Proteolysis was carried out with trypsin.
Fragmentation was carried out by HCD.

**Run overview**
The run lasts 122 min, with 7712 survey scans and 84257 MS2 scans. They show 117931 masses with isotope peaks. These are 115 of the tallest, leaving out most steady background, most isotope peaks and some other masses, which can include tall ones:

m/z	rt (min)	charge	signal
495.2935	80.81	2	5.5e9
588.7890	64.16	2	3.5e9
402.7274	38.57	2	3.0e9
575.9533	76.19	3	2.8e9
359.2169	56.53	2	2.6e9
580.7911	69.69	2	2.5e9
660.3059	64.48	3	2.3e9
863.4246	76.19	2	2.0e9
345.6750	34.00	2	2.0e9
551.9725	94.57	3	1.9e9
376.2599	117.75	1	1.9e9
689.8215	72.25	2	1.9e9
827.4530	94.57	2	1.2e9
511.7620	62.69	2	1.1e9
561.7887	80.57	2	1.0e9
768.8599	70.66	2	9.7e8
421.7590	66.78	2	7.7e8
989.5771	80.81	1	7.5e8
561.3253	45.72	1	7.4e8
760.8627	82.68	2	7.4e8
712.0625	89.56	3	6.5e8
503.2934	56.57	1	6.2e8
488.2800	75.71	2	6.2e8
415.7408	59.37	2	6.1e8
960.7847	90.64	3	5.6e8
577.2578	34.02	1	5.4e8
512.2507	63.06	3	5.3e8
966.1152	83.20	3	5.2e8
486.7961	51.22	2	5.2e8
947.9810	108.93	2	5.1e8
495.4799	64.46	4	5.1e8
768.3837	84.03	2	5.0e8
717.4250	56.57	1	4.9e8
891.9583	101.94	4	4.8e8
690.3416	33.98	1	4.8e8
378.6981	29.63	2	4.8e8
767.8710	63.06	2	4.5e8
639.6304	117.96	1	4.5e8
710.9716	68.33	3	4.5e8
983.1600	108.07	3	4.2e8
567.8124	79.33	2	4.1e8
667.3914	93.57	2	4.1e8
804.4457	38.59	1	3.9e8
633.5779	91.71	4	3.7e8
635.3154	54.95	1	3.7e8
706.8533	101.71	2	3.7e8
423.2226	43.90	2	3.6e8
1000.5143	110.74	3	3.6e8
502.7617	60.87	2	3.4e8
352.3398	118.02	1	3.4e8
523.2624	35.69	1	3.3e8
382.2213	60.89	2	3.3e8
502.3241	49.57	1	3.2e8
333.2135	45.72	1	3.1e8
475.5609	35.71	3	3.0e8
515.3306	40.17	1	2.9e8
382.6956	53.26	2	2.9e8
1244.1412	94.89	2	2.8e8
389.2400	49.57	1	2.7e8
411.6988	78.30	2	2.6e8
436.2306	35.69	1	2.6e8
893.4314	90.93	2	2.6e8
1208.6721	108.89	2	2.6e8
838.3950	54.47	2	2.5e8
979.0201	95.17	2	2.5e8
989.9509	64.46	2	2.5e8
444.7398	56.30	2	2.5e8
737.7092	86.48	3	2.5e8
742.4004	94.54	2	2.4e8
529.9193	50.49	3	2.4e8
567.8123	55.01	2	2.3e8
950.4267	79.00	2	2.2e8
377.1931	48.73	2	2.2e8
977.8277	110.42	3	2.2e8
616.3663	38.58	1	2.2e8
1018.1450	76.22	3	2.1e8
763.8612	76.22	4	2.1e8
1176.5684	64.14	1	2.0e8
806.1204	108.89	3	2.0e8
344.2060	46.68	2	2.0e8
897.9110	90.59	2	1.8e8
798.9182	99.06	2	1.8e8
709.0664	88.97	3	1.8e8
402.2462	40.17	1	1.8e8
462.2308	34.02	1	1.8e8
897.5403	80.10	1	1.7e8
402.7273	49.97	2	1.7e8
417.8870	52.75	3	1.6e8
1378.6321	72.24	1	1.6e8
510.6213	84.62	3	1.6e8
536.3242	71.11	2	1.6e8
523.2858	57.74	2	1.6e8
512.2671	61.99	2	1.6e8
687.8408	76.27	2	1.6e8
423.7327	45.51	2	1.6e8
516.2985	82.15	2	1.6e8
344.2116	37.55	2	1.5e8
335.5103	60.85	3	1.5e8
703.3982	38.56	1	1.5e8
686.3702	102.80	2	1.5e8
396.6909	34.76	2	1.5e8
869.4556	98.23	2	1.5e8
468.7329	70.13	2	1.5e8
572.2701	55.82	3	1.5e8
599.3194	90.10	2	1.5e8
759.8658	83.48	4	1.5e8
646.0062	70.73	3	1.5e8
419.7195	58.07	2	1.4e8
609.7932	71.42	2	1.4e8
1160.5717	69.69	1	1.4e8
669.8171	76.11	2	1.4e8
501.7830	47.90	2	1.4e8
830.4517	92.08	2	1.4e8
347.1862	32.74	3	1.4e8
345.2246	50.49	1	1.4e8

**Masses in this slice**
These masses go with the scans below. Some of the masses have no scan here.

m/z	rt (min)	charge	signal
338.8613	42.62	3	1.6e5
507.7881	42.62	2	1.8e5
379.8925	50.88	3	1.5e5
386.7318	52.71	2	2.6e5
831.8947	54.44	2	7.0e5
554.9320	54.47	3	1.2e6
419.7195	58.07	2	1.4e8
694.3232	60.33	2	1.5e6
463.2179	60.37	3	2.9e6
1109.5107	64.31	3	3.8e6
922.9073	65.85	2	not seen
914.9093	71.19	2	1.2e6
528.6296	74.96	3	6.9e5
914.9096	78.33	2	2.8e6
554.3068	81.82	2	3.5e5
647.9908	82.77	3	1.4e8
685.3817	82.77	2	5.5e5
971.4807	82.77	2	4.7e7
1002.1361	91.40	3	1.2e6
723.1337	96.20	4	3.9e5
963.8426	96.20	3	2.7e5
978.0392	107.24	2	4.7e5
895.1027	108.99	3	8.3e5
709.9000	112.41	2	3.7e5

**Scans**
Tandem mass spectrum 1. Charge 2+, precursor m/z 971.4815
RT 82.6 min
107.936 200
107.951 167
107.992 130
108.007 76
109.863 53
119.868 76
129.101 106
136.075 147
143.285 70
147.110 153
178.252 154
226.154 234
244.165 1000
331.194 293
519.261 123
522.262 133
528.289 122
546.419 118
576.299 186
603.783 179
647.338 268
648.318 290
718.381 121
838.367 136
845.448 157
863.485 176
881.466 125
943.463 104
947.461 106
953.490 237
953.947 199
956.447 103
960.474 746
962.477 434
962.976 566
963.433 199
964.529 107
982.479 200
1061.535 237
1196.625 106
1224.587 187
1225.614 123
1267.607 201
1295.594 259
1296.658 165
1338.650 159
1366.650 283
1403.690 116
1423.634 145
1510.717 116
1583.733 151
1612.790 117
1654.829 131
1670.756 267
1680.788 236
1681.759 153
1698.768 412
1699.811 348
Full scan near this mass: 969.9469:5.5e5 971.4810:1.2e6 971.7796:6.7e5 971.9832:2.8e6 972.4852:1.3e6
Labelled peaks: 147.11: y(1), 244.17: y(2), 331.19: y(3), 576.30: y(6), 647.34: y(7), 718.38: y(8), 982.48: y(10), 1267.61: y(13), 845.45: b(7), 960.47: b(8), 1061.54: b(9), 1224.59: b(10), 648.32: b(11)^2, 1366.65: b(12), 1510.72: b(14), 1698.77: b(16), 129.10: y(1)-H2O, 226.15: y(2)-H2O, 943.46: b(8)-NH3, 522.26: b(9)-H2O^2, 603.78: b(10)-H2O^2, 1680.79: b(16)-H2O, 1681.76: b(16)-NH3, 962.48: prec-H2O^2, 962.98: prec-NH3^2, 136.08: immonium Y
Proposed peptide: REEIFGLDTYAAGSTSPK
Reliability: 0.99

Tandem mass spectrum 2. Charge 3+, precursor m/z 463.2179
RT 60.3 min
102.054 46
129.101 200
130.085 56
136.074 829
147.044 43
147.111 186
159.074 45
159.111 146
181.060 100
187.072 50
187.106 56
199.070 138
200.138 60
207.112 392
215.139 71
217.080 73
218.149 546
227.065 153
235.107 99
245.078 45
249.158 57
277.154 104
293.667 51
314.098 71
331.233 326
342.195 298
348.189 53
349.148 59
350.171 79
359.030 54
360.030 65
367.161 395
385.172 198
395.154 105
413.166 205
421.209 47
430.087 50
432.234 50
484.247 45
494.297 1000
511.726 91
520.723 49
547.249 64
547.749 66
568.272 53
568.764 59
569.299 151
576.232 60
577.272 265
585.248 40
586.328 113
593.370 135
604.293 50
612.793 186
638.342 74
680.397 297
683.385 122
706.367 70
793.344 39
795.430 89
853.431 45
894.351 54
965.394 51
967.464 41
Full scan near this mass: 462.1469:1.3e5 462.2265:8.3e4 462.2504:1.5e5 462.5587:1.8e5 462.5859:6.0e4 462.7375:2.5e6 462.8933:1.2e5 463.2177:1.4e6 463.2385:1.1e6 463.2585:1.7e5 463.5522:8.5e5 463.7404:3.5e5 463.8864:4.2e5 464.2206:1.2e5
Labelled peaks: 569.30: y(5), 706.37: y(6), 853.43: y(7), 967.46: y(8), 484.25: y(8)^2, 577.27: y(10)^2, 612.79: y(11)^2, 235.11: b(2), 568.27: y(10)-H2O^2, 568.76: y(10)-NH3^2, 207.11: a(2), 102.05: immonium E, 136.07: immonium Y
Proposed peptide: YAGENFHHGDKL
Reliability: 0.85

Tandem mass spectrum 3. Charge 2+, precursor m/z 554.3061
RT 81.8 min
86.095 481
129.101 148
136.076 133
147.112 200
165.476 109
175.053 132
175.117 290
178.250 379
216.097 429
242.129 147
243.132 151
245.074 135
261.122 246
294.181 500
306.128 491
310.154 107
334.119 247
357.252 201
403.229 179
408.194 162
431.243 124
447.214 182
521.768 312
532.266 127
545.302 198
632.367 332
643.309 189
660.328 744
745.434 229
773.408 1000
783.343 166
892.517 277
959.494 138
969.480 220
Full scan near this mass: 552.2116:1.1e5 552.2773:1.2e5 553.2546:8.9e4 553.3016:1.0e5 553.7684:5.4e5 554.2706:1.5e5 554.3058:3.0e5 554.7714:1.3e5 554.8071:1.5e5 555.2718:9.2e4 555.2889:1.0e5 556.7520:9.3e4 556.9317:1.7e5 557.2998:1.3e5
Labelled peaks: 147.11: y(1), 357.25: y(3), 632.37: y(6), 745.43: y(7), 892.52: y(8), 216.10: b(2), 129.10: y(1)-H2O, 545.30: prec-H2O^2, 86.10: immonium L/I
Proposed peptide: TNFLSTSPLK
Reliability: 0.99

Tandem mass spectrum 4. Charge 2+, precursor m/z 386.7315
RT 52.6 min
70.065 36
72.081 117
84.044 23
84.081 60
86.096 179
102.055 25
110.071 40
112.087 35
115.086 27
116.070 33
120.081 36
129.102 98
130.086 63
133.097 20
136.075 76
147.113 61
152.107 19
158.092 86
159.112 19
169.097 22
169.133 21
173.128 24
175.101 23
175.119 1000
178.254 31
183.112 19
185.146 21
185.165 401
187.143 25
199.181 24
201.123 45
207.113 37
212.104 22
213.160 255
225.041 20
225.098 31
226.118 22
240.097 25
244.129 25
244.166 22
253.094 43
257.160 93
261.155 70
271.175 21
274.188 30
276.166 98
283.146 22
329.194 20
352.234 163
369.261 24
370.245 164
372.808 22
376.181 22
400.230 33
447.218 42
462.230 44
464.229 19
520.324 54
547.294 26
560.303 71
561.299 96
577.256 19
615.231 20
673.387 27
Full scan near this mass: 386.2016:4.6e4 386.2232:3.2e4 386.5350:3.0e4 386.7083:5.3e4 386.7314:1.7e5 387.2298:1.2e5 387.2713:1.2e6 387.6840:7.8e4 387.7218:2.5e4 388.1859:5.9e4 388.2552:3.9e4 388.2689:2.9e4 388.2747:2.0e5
Labelled peaks: 147.11: y(1), 261.16: y(2), 376.18: y(3), 447.22: y(4), 560.30: y(5), 673.39: y(6), 213.16: b(2), 129.10: y(1)-H2O, 130.09: y(1)-NH3, 244.13: y(2)-NH3, 185.17: a(2), 72.08: immonium V, 84.08: immonium K-NH3, 86.10: immonium L/I
Proposed peptide: VLIADNK
Reliability: 0.99

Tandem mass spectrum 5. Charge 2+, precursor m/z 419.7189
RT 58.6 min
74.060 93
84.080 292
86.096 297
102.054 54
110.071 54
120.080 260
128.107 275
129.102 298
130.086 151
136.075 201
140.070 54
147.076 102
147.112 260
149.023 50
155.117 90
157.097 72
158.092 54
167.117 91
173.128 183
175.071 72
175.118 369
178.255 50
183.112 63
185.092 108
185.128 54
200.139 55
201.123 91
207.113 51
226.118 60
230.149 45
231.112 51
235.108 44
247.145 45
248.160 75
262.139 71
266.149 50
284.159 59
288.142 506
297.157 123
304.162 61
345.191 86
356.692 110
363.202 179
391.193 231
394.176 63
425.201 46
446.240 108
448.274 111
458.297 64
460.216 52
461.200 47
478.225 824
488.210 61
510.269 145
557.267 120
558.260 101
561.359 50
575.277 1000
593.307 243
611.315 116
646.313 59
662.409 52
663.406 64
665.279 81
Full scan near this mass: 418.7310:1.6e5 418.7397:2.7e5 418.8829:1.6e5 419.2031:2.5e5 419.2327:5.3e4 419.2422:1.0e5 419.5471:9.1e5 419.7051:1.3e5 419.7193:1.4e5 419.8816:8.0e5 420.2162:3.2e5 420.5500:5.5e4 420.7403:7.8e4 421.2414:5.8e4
Labelled peaks: 147.11: y(1), 262.14: y(2), 611.32: y(5), 391.19: b(3), 478.23: b(4), 129.10: y(1)-H2O, 130.09: y(1)-NH3, 460.22: b(4)-H2O, 461.20: b(4)-NH3, 200.14: a(2), 363.20: a(3), 84.08: immonium K-NH3, 136.08: immonium Y
Proposed peptide: K[+42.0106]GYSVDK
Reliability: 0.45
Next best: [+42.0106]-KGYSVDK (confidence 0.40)
Same sequence; the site is what is uncertain.

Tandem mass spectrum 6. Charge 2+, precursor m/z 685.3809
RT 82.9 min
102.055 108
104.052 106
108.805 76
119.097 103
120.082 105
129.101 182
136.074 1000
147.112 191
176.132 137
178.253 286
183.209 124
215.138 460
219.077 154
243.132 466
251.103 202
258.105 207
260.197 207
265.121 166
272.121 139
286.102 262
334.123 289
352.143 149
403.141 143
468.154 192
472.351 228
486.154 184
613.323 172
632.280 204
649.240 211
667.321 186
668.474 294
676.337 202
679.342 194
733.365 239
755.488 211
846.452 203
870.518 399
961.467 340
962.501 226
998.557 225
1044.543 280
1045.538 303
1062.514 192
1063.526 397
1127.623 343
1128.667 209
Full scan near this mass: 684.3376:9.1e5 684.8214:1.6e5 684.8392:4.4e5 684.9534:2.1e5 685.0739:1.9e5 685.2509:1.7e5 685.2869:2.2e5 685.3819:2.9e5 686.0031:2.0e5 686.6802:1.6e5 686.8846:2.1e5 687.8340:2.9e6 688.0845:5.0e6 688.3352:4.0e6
Labelled peaks: 147.11: y(1), 260.20: y(2), 472.35: y(4), 668.47: y(6), 755.49: y(7), 870.52: y(8), 1127.62: y(10), 243.13: b(2), 129.10: y(1)-H2O, 215.14: a(2), 102.06: immonium E
Proposed peptide: LEEQDSPVLVLK
Reliability: 0.99

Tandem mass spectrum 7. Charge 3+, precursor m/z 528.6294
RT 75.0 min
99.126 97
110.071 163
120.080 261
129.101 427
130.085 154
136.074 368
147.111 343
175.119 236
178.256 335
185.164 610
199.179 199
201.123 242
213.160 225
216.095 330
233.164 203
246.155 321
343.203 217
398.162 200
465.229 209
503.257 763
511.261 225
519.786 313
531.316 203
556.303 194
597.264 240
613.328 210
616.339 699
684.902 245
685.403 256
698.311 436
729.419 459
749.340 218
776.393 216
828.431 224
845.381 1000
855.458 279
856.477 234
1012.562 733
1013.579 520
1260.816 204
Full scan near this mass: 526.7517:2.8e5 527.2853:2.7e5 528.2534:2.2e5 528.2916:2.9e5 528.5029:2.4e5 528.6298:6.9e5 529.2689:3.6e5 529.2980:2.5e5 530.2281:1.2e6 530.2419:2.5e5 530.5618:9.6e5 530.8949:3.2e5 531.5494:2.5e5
Labelled peaks: 175.12: y(1), 246.16: y(2), 503.26: y(4), 616.34: y(5), 729.42: y(6), 1012.56: y(9), 684.90: y(12)^2, 216.10: b(2), 855.46: b(8), 685.40: y(12)^2 iso1
Proposed peptide: SQLDKPSVLLQEAR
Reliability: 0.99

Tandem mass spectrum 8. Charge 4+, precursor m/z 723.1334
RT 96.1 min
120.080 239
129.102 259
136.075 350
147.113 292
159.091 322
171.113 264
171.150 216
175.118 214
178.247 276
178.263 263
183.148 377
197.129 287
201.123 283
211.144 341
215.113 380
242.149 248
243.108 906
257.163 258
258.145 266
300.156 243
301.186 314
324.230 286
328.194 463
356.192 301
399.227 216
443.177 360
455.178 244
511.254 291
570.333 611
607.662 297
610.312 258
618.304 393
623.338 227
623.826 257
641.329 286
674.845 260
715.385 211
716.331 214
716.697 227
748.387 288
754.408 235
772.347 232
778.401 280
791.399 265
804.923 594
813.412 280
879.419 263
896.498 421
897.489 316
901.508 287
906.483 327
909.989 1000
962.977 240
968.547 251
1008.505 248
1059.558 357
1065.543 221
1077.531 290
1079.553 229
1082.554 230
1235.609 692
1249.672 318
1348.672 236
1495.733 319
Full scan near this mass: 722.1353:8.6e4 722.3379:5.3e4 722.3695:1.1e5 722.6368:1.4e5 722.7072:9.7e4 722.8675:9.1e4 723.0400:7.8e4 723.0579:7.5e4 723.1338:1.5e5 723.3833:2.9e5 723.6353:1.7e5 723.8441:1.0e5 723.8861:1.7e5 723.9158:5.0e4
Labelled peaks: 147.11: y(1), 641.33: y(5), 754.41: y(6), 1077.53: y(9), 1235.61: y(11), 618.30: y(11)^2, 1348.67: y(12), 674.85: y(12)^2, 748.39: y(13)^2, 804.92: y(14)^2, 909.99: y(16)^2, 243.11: b(4), 356.19: b(5), 129.10: y(1)-H2O, 258.15: y(2)-H2O, 1059.56: b(23)-H2O^2, 215.11: a(4), 328.19: a(5), 242.15: internal-GAI, 324.23: internal-PII, 120.08: immonium F
Proposed peptide: GGGAISAVAATNTPIIFIGTGEHIHDLEK
Reliability: 0.90

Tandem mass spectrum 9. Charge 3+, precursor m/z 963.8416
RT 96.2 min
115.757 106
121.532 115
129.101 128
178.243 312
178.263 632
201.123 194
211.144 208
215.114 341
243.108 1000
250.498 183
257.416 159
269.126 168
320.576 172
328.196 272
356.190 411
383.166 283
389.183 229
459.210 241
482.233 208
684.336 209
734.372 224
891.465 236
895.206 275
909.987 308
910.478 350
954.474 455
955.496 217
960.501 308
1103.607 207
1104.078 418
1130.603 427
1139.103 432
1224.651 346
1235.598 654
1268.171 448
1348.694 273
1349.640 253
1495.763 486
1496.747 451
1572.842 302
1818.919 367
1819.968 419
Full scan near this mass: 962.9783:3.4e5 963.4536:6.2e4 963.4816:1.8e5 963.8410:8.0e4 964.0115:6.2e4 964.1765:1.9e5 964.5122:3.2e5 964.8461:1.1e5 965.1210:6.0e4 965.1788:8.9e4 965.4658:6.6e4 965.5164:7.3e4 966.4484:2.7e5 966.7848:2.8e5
The same neutral mass as scan 8, at another charge and at about the same time. Recurring here: that scan's b(4), b(5), y(11), y(12) and y(16)^2.
Labelled peaks: 891.47: y(7), 1235.60: y(11), 1348.69: y(12), 1495.76: y(13), 909.99: y(16)^2, 960.50: y(17)^2, 1139.10: y(21)^2, 243.11: b(4), 356.19: b(5), 129.10: y(1)-H2O, 1130.60: y(21)-NH3^2, 215.11: a(4), 328.20: a(5)
Proposed peptide: GGGAISAVAATNTPIIFIGTGEHIHDLEK
Reliability: 0.90

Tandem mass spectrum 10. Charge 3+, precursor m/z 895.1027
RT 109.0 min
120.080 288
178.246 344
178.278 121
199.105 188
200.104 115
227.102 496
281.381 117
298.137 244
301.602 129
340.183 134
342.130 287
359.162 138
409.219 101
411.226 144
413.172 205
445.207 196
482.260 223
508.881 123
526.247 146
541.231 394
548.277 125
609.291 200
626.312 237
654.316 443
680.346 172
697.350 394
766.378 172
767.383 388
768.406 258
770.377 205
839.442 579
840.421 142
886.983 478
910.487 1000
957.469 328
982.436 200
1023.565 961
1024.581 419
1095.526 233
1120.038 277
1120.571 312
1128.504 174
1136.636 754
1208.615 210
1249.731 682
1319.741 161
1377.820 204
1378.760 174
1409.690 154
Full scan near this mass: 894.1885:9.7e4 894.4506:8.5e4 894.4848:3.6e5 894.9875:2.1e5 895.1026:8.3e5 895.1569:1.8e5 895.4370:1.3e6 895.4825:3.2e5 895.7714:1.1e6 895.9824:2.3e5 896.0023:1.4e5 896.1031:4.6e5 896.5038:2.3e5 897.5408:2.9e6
Labelled peaks: 766.38: y(6), 982.44: y(8), 1095.53: y(9), 548.28: y(9)^2, 1208.62: y(10), 957.47: y(16)^2, 1120.04: y(19)^2, 445.21: b(4), 770.38: b(7), 120.08: immonium F
Proposed peptide: FPEAPEVPNFFAEILTDKNDFDK
Reliability: 0.90

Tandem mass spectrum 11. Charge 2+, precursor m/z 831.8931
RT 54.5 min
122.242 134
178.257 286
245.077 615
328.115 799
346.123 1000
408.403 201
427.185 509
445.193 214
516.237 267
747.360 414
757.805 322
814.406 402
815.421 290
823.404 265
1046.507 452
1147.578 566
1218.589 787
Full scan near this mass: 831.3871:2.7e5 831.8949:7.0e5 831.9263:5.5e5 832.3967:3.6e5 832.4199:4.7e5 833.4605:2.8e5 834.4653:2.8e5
Labelled peaks: 747.36: y(6), 1046.51: y(9), 1218.59: y(11), 245.08: b(2), 346.12: b(3), 445.19: b(4), 516.24: b(5), 328.12: b(3)-H2O, 427.19: b(4)-H2O
Proposed peptide: DETVATADIKNEDKN
Reliability: 0.90

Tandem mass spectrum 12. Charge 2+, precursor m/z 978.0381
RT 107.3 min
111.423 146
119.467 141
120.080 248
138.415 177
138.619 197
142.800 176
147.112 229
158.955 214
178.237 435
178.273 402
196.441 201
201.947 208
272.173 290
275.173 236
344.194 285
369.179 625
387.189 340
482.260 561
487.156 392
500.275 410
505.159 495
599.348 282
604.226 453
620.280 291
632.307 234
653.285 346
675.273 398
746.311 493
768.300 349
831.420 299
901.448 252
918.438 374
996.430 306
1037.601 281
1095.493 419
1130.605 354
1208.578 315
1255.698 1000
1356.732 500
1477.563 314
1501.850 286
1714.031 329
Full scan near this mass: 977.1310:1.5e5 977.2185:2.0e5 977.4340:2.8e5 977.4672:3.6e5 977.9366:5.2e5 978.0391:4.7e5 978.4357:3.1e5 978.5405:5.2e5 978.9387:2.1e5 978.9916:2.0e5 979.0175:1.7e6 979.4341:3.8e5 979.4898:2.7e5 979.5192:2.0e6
Labelled peaks: 147.11: y(1), 275.17: y(2), 1255.70: y(11), 1356.73: y(12), 387.19: b(4), 500.28: b(5), 599.35: b(6), 369.18: b(4)-H2O, 482.26: b(5)-H2O
Proposed peptide: [+42.0106]-LSGSIVTPLDVENSLLQK
Reliability: 0.40

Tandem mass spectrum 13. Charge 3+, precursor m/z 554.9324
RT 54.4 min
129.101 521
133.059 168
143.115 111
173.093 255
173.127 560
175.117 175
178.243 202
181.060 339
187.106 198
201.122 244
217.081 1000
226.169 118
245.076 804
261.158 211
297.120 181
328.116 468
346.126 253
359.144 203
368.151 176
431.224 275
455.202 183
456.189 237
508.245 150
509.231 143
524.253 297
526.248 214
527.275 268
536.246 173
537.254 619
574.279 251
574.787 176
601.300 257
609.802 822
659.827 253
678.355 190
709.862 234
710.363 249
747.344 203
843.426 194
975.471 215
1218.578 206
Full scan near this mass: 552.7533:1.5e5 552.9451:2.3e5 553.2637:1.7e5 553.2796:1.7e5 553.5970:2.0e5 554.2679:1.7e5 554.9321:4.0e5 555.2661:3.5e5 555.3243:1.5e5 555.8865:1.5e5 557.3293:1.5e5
Same neutral mass as scan 11, at another charge and at about the same time. Recurring here: that scan's b(2), b(3) and y(11).
Labelled peaks: 133.06: y(1), 261.16: y(2), 975.47: y(8), 574.28: y(10)^2, 1218.58: y(11), 609.80: y(11)^2, 709.86: y(13)^2, 245.08: b(2), 346.13: b(3), 843.43: y(7)-NH3, 601.30: y(11)-NH3^2, 328.12: b(3)-H2O, 217.08: a(2), 173.09: internal-AT, 173.13: internal-TV-CO, 201.12: internal-TV, 710.36: y(13)^2 iso1
Proposed peptide: DETVATADIKNEDKN
Reliability: 0.99

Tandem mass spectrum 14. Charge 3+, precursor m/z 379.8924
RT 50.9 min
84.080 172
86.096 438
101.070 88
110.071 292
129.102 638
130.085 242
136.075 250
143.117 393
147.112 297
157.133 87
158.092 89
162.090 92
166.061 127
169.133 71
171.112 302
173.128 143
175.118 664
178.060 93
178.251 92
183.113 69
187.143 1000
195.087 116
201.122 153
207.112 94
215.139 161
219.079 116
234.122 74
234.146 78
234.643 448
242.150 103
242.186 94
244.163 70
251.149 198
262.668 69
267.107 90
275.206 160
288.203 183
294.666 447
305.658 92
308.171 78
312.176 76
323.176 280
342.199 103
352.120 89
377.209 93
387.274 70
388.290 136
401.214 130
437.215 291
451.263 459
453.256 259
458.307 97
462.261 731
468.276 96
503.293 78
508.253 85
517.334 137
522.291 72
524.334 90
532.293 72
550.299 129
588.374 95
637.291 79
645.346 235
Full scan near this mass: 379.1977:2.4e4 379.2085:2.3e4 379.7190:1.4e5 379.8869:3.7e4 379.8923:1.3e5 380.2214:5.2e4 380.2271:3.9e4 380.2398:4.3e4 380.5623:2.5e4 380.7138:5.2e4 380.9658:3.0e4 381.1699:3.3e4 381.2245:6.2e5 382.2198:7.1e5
Labelled peaks: 147.11: y(1), 275.21: y(2), 388.29: y(3), 517.33: y(4), 588.37: y(5), 342.20: y(9)^3, 251.15: b(2), 437.22: b(4), 550.30: b(5), 129.10: y(1)-H2O, 130.09: y(1)-NH3, 532.29: b(5)-H2O, 84.08: immonium K-NH3, 86.10: immonium L/I, 110.07: immonium H
Proposed peptide: IHEGLAEIKK
Reliability: 0.99

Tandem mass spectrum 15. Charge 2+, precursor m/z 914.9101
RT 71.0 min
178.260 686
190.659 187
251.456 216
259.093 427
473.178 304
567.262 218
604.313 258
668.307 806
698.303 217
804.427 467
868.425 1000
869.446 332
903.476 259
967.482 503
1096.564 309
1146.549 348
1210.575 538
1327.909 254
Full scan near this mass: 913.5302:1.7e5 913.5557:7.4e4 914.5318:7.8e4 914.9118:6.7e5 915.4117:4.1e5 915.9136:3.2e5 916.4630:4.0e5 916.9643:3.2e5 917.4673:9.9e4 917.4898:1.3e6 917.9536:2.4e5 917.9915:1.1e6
Labelled peaks: 567.26: y(4), 668.31: y(5), 868.43: y(7), 967.48: y(8), 1210.58: y(10), 259.09: b(2), 604.31: y(5)-CH4SO, 804.43: y(7)-CH4SO
Proposed peptide: EEMTQNEVSITC[+71.0371]M[+15.9949]VK
Reliability: 0.90

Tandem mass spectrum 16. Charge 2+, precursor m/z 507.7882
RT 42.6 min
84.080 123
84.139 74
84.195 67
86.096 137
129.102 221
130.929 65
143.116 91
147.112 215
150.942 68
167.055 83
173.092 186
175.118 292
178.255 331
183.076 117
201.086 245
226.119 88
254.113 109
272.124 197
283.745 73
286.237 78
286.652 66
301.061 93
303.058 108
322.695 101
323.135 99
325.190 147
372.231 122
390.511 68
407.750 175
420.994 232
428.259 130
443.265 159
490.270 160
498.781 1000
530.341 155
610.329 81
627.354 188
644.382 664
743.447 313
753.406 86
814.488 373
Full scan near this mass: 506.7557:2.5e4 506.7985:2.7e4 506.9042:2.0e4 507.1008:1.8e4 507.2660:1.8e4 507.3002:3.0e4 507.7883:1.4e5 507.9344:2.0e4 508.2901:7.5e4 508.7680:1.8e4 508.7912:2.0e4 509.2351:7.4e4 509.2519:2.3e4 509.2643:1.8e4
Labelled peaks: 175.12: y(1), 530.34: y(4), 644.38: y(5), 322.70: y(5)^2, 743.45: y(6), 372.23: y(6)^2, 814.49: y(7), 407.75: y(7)^2, 443.27: y(8)^2, 201.09: b(2), 272.12: b(3), 627.35: y(5)-NH3, 183.08: b(2)-H2O, 254.11: b(3)-H2O, 173.09: a(2), 498.78: prec-H2O^2, 84.08: immonium K-NH3, 86.10: immonium L/I
Proposed peptide: EAAVNNLKR
Reliability: 0.98

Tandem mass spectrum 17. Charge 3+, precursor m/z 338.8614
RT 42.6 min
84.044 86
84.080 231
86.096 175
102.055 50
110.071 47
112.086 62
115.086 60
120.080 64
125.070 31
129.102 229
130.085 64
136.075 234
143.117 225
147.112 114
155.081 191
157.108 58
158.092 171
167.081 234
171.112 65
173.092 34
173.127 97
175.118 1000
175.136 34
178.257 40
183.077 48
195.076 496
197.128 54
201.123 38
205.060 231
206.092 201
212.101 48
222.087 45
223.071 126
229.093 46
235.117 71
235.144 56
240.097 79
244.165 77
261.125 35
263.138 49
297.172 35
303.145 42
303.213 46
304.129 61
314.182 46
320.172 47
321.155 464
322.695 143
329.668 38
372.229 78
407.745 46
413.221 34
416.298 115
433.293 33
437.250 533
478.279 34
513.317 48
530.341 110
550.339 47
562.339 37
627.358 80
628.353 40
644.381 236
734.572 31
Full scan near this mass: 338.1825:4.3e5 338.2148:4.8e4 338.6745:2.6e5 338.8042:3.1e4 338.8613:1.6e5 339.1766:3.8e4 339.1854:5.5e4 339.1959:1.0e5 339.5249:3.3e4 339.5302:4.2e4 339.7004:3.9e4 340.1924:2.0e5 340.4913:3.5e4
Same neutral mass as scan 16, in a different charge state and at about the same time. The peaks in common include that scan's y(1), y(4), y(5), y(5)^2, y(6)^2 and y(7)^2.
Labelled peaks: 175.12: y(1), 303.21: y(2), 416.30: y(3), 530.34: y(4), 644.38: y(5), 322.70: y(5)^2, 372.23: y(6)^2, 407.75: y(7)^2, 157.11: y(1)-H2O, 158.09: y(1)-NH3, 513.32: y(4)-NH3, 627.36: y(5)-NH3, 314.18: y(5)-NH3^2, 183.08: b(2)-H2O, 102.06: a(1), 173.09: a(2), 84.04: immonium E-H2O, 84.08: immonium K-NH3, 86.10: immonium L/I, 112.09: immonium R-NH3
Proposed peptide: EAAVNNLKR
Reliability: 0.99

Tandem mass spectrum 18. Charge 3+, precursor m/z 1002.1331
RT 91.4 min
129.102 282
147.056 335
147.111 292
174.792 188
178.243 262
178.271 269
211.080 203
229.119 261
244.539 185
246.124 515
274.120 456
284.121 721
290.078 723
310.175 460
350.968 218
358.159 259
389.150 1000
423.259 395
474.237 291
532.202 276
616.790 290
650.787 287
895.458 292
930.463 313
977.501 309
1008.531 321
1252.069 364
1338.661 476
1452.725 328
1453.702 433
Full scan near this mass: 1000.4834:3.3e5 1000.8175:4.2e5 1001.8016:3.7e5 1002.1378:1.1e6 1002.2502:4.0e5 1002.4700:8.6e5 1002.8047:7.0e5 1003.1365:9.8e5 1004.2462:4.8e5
Labelled peaks: 147.11: y(1), 310.18: y(2), 423.26: y(3), 895.46: y(7), 1008.53: y(8), 1338.66: y(11), 1453.70: y(12), 1252.07: y(20)^2, 274.12: b(2), 389.15: b(3), 129.10: y(1)-H2O, 246.12: a(2), 229.12: internal-DI, 290.08: internal-C[+71.0371]D, 358.16: internal-DIE, 532.20: internal-C[+71.0371]DIE
Proposed peptide: VC[+71.0371]DIEYEQLC[+71.0371]NVDSKDIN[+0.9840]EDILYK
Reliability: 0.80

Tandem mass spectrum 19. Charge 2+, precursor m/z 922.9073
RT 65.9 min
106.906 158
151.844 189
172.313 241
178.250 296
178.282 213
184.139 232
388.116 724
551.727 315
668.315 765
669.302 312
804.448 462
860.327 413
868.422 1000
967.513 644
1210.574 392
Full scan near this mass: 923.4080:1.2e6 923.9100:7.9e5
Compared with scan 15, the neutral mass is about 15.99 Da heavier. The peaks in common include that scan's y(5), y(7) and y(10).
Labelled peaks: 668.32: y(5), 868.42: y(7), 967.51: y(8), 1210.57: y(10), 388.12: b(3)-H2O
Proposed peptide: EEM[+15.9949]TQNEVSITC[+71.0371]M[+15.9949]VK
Reliability: 0.90

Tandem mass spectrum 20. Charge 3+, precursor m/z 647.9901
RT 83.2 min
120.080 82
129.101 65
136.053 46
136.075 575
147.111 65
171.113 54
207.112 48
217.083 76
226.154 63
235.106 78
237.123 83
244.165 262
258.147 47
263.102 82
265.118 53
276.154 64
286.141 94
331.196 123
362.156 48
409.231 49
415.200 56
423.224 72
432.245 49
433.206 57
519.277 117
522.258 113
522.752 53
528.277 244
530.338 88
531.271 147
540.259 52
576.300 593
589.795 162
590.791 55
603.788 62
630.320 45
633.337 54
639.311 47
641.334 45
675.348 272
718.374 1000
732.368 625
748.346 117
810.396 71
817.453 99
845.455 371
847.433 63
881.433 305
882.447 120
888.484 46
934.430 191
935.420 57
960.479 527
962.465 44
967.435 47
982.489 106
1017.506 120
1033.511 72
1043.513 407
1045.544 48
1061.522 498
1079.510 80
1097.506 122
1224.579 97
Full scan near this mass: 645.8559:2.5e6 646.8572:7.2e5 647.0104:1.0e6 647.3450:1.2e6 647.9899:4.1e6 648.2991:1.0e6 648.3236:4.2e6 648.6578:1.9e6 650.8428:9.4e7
The same neutral mass as scan 1, in a different charge state. Recurring here: that scan's b(9), b(10), y(1), y(2), y(3), y(6), y(8) and y(10).
Labelled peaks: 147.11: y(1), 244.17: y(2), 331.20: y(3), 432.25: y(4), 519.28: y(5), 576.30: y(6), 718.37: y(8), 881.43: y(9), 982.49: y(10), 1097.51: y(11), 415.20: b(3), 528.28: b(4), 675.35: b(5), 732.37: b(6), 845.46: b(7), 423.22: b(7)^2, 960.48: b(8), 1061.52: b(9), 531.27: b(9)^2, 1224.58: b(10), 129.10: y(1)-H2O, 226.15: y(2)-H2O, 630.32: y(7)-NH3, 1079.51: y(11)-H2O, 540.26: y(11)-H2O^2, 1043.51: b(9)-H2O, 522.26: b(9)-H2O^2, 522.75: b(9)-NH3^2, 603.79: b(10)-H2O^2, 639.31: b(11)-H2O^2, 817.45: a(7), 171.11: internal-GL, 207.11: internal-YA-CO, 217.08: internal-DT, 235.11: internal-YA, 237.12: internal-TY-CO, 265.12: internal-TY, 286.14: internal-GLD, 433.21: internal-FGLD, 120.08: immonium F, 136.08: immonium Y
Proposed peptide: REEIFGLDTYAAGSTSPK
Reliability: 0.99

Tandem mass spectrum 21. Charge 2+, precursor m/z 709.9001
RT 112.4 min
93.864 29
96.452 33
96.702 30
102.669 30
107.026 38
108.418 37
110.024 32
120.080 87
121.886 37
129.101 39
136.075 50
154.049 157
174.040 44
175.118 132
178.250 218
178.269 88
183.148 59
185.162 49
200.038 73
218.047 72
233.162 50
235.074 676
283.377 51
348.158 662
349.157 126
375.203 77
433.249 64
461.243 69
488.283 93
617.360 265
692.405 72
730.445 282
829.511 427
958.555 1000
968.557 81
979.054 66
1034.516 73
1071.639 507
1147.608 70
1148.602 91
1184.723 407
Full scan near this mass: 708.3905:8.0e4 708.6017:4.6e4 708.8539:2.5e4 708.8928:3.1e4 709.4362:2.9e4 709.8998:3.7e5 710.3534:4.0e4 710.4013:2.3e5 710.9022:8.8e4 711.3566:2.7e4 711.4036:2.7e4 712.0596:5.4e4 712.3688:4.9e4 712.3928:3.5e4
Labelled peaks: 175.12: y(1), 617.36: y(5), 730.45: y(6), 829.51: y(7), 958.56: y(8), 1071.64: y(9), 1184.72: y(10), 235.07: b(2), 348.16: b(3), 461.24: b(4), 433.25: a(4)
Proposed peptide: SM[+15.9949]LIEVISELLR
Reliability: 0.99

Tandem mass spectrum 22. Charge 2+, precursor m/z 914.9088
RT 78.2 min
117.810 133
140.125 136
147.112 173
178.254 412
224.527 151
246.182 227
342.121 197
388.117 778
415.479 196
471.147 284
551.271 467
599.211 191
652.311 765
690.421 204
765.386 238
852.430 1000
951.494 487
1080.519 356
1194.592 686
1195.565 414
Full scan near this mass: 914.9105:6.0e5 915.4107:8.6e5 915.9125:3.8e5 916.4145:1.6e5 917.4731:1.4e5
Against scan 19, this peptide measures about 16.00 Da lighter. Moved by the same mass: that scan's y(5) to 652.31, y(7) to 852.43, y(8) to 951.49, y(10) to 1194.59.
Labelled peaks: 147.11: y(1), 246.18: y(2), 551.27: y(4), 652.31: y(5), 765.39: y(6), 852.43: y(7), 951.49: y(8), 1194.59: y(10), 388.12: b(3)-H2O
Proposed peptide: EEM[+15.9949]TQNEVSITC[+71.0371]MVK
Reliability: 0.90

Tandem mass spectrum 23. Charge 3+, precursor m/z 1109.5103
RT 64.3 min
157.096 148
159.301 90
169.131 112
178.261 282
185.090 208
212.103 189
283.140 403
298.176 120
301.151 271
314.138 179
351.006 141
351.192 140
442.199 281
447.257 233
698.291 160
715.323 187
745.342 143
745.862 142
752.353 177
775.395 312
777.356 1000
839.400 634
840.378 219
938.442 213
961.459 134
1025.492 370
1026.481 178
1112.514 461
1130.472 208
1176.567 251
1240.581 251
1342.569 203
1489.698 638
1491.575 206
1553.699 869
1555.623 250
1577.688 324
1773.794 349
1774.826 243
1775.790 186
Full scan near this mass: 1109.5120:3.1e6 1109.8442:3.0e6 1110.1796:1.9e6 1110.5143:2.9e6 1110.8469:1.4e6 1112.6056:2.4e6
Labelled peaks: 447.26: y(4), 752.35: y(7), 839.40: y(8), 1025.49: y(10), 1112.51: y(11), 1240.58: y(12), 1553.70: y(15), 777.36: y(15)^2, 301.15: b(4), 1577.69: b(16), 1773.79: b(18), 775.40: y(8)-CH4SO, 212.10: b(3)-H2O, 283.14: b(4)-H2O, 157.10: internal-SP-CO, 185.09: internal-SP
Proposed peptide: AASALTESSDNEKDASPVPSEQSSVSSAM[+15.9949]SNVK
Reliability: 0.90

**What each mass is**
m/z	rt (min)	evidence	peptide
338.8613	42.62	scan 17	EAAVNNLKR
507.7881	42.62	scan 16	EAAVNNLKR
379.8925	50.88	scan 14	IHEGLAEIKK
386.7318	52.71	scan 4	VLIADNK
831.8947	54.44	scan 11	DETVATADIKNEDKN
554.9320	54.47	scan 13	DETVATADIKNEDKN
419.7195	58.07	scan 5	K[+42.0106]GYSVDK (site uncertain)
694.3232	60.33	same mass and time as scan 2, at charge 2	YAGENFHHGDKL
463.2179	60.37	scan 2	YAGENFHHGDKL
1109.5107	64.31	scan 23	AASALTESSDNEKDASPVPSEQSSVSSAM[+15.9949]SNVK
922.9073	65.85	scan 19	EEM[+15.9949]TQNEVSITC[+71.0371]M[+15.9949]VK
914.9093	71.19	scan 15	EEMTQNEVSITC[+71.0371]M[+15.9949]VK
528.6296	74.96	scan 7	SQLDKPSVLLQEAR
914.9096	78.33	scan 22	EEM[+15.9949]TQNEVSITC[+71.0371]MVK
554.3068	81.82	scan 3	TNFLSTSPLK
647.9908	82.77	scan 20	REEIFGLDTYAAGSTSPK
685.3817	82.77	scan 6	LEEQDSPVLVLK
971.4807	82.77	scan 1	REEIFGLDTYAAGSTSPK
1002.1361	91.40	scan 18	VC[+71.0371]DIEYEQLC[+71.0371]NVDSKDIN[+0.9840]EDILYK (uncertain)
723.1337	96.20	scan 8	GGGAISAVAATNTPIIFIGTGEHIHDLEK
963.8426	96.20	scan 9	GGGAISAVAATNTPIIFIGTGEHIHDLEK
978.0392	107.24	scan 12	[+42.0106]-LSGSIVTPLDVENSLLQK (only a guess)
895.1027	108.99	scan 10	FPEAPEVPNFFAEILTDKNDFDK
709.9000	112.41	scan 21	SM[+15.9949]LIEVISELLR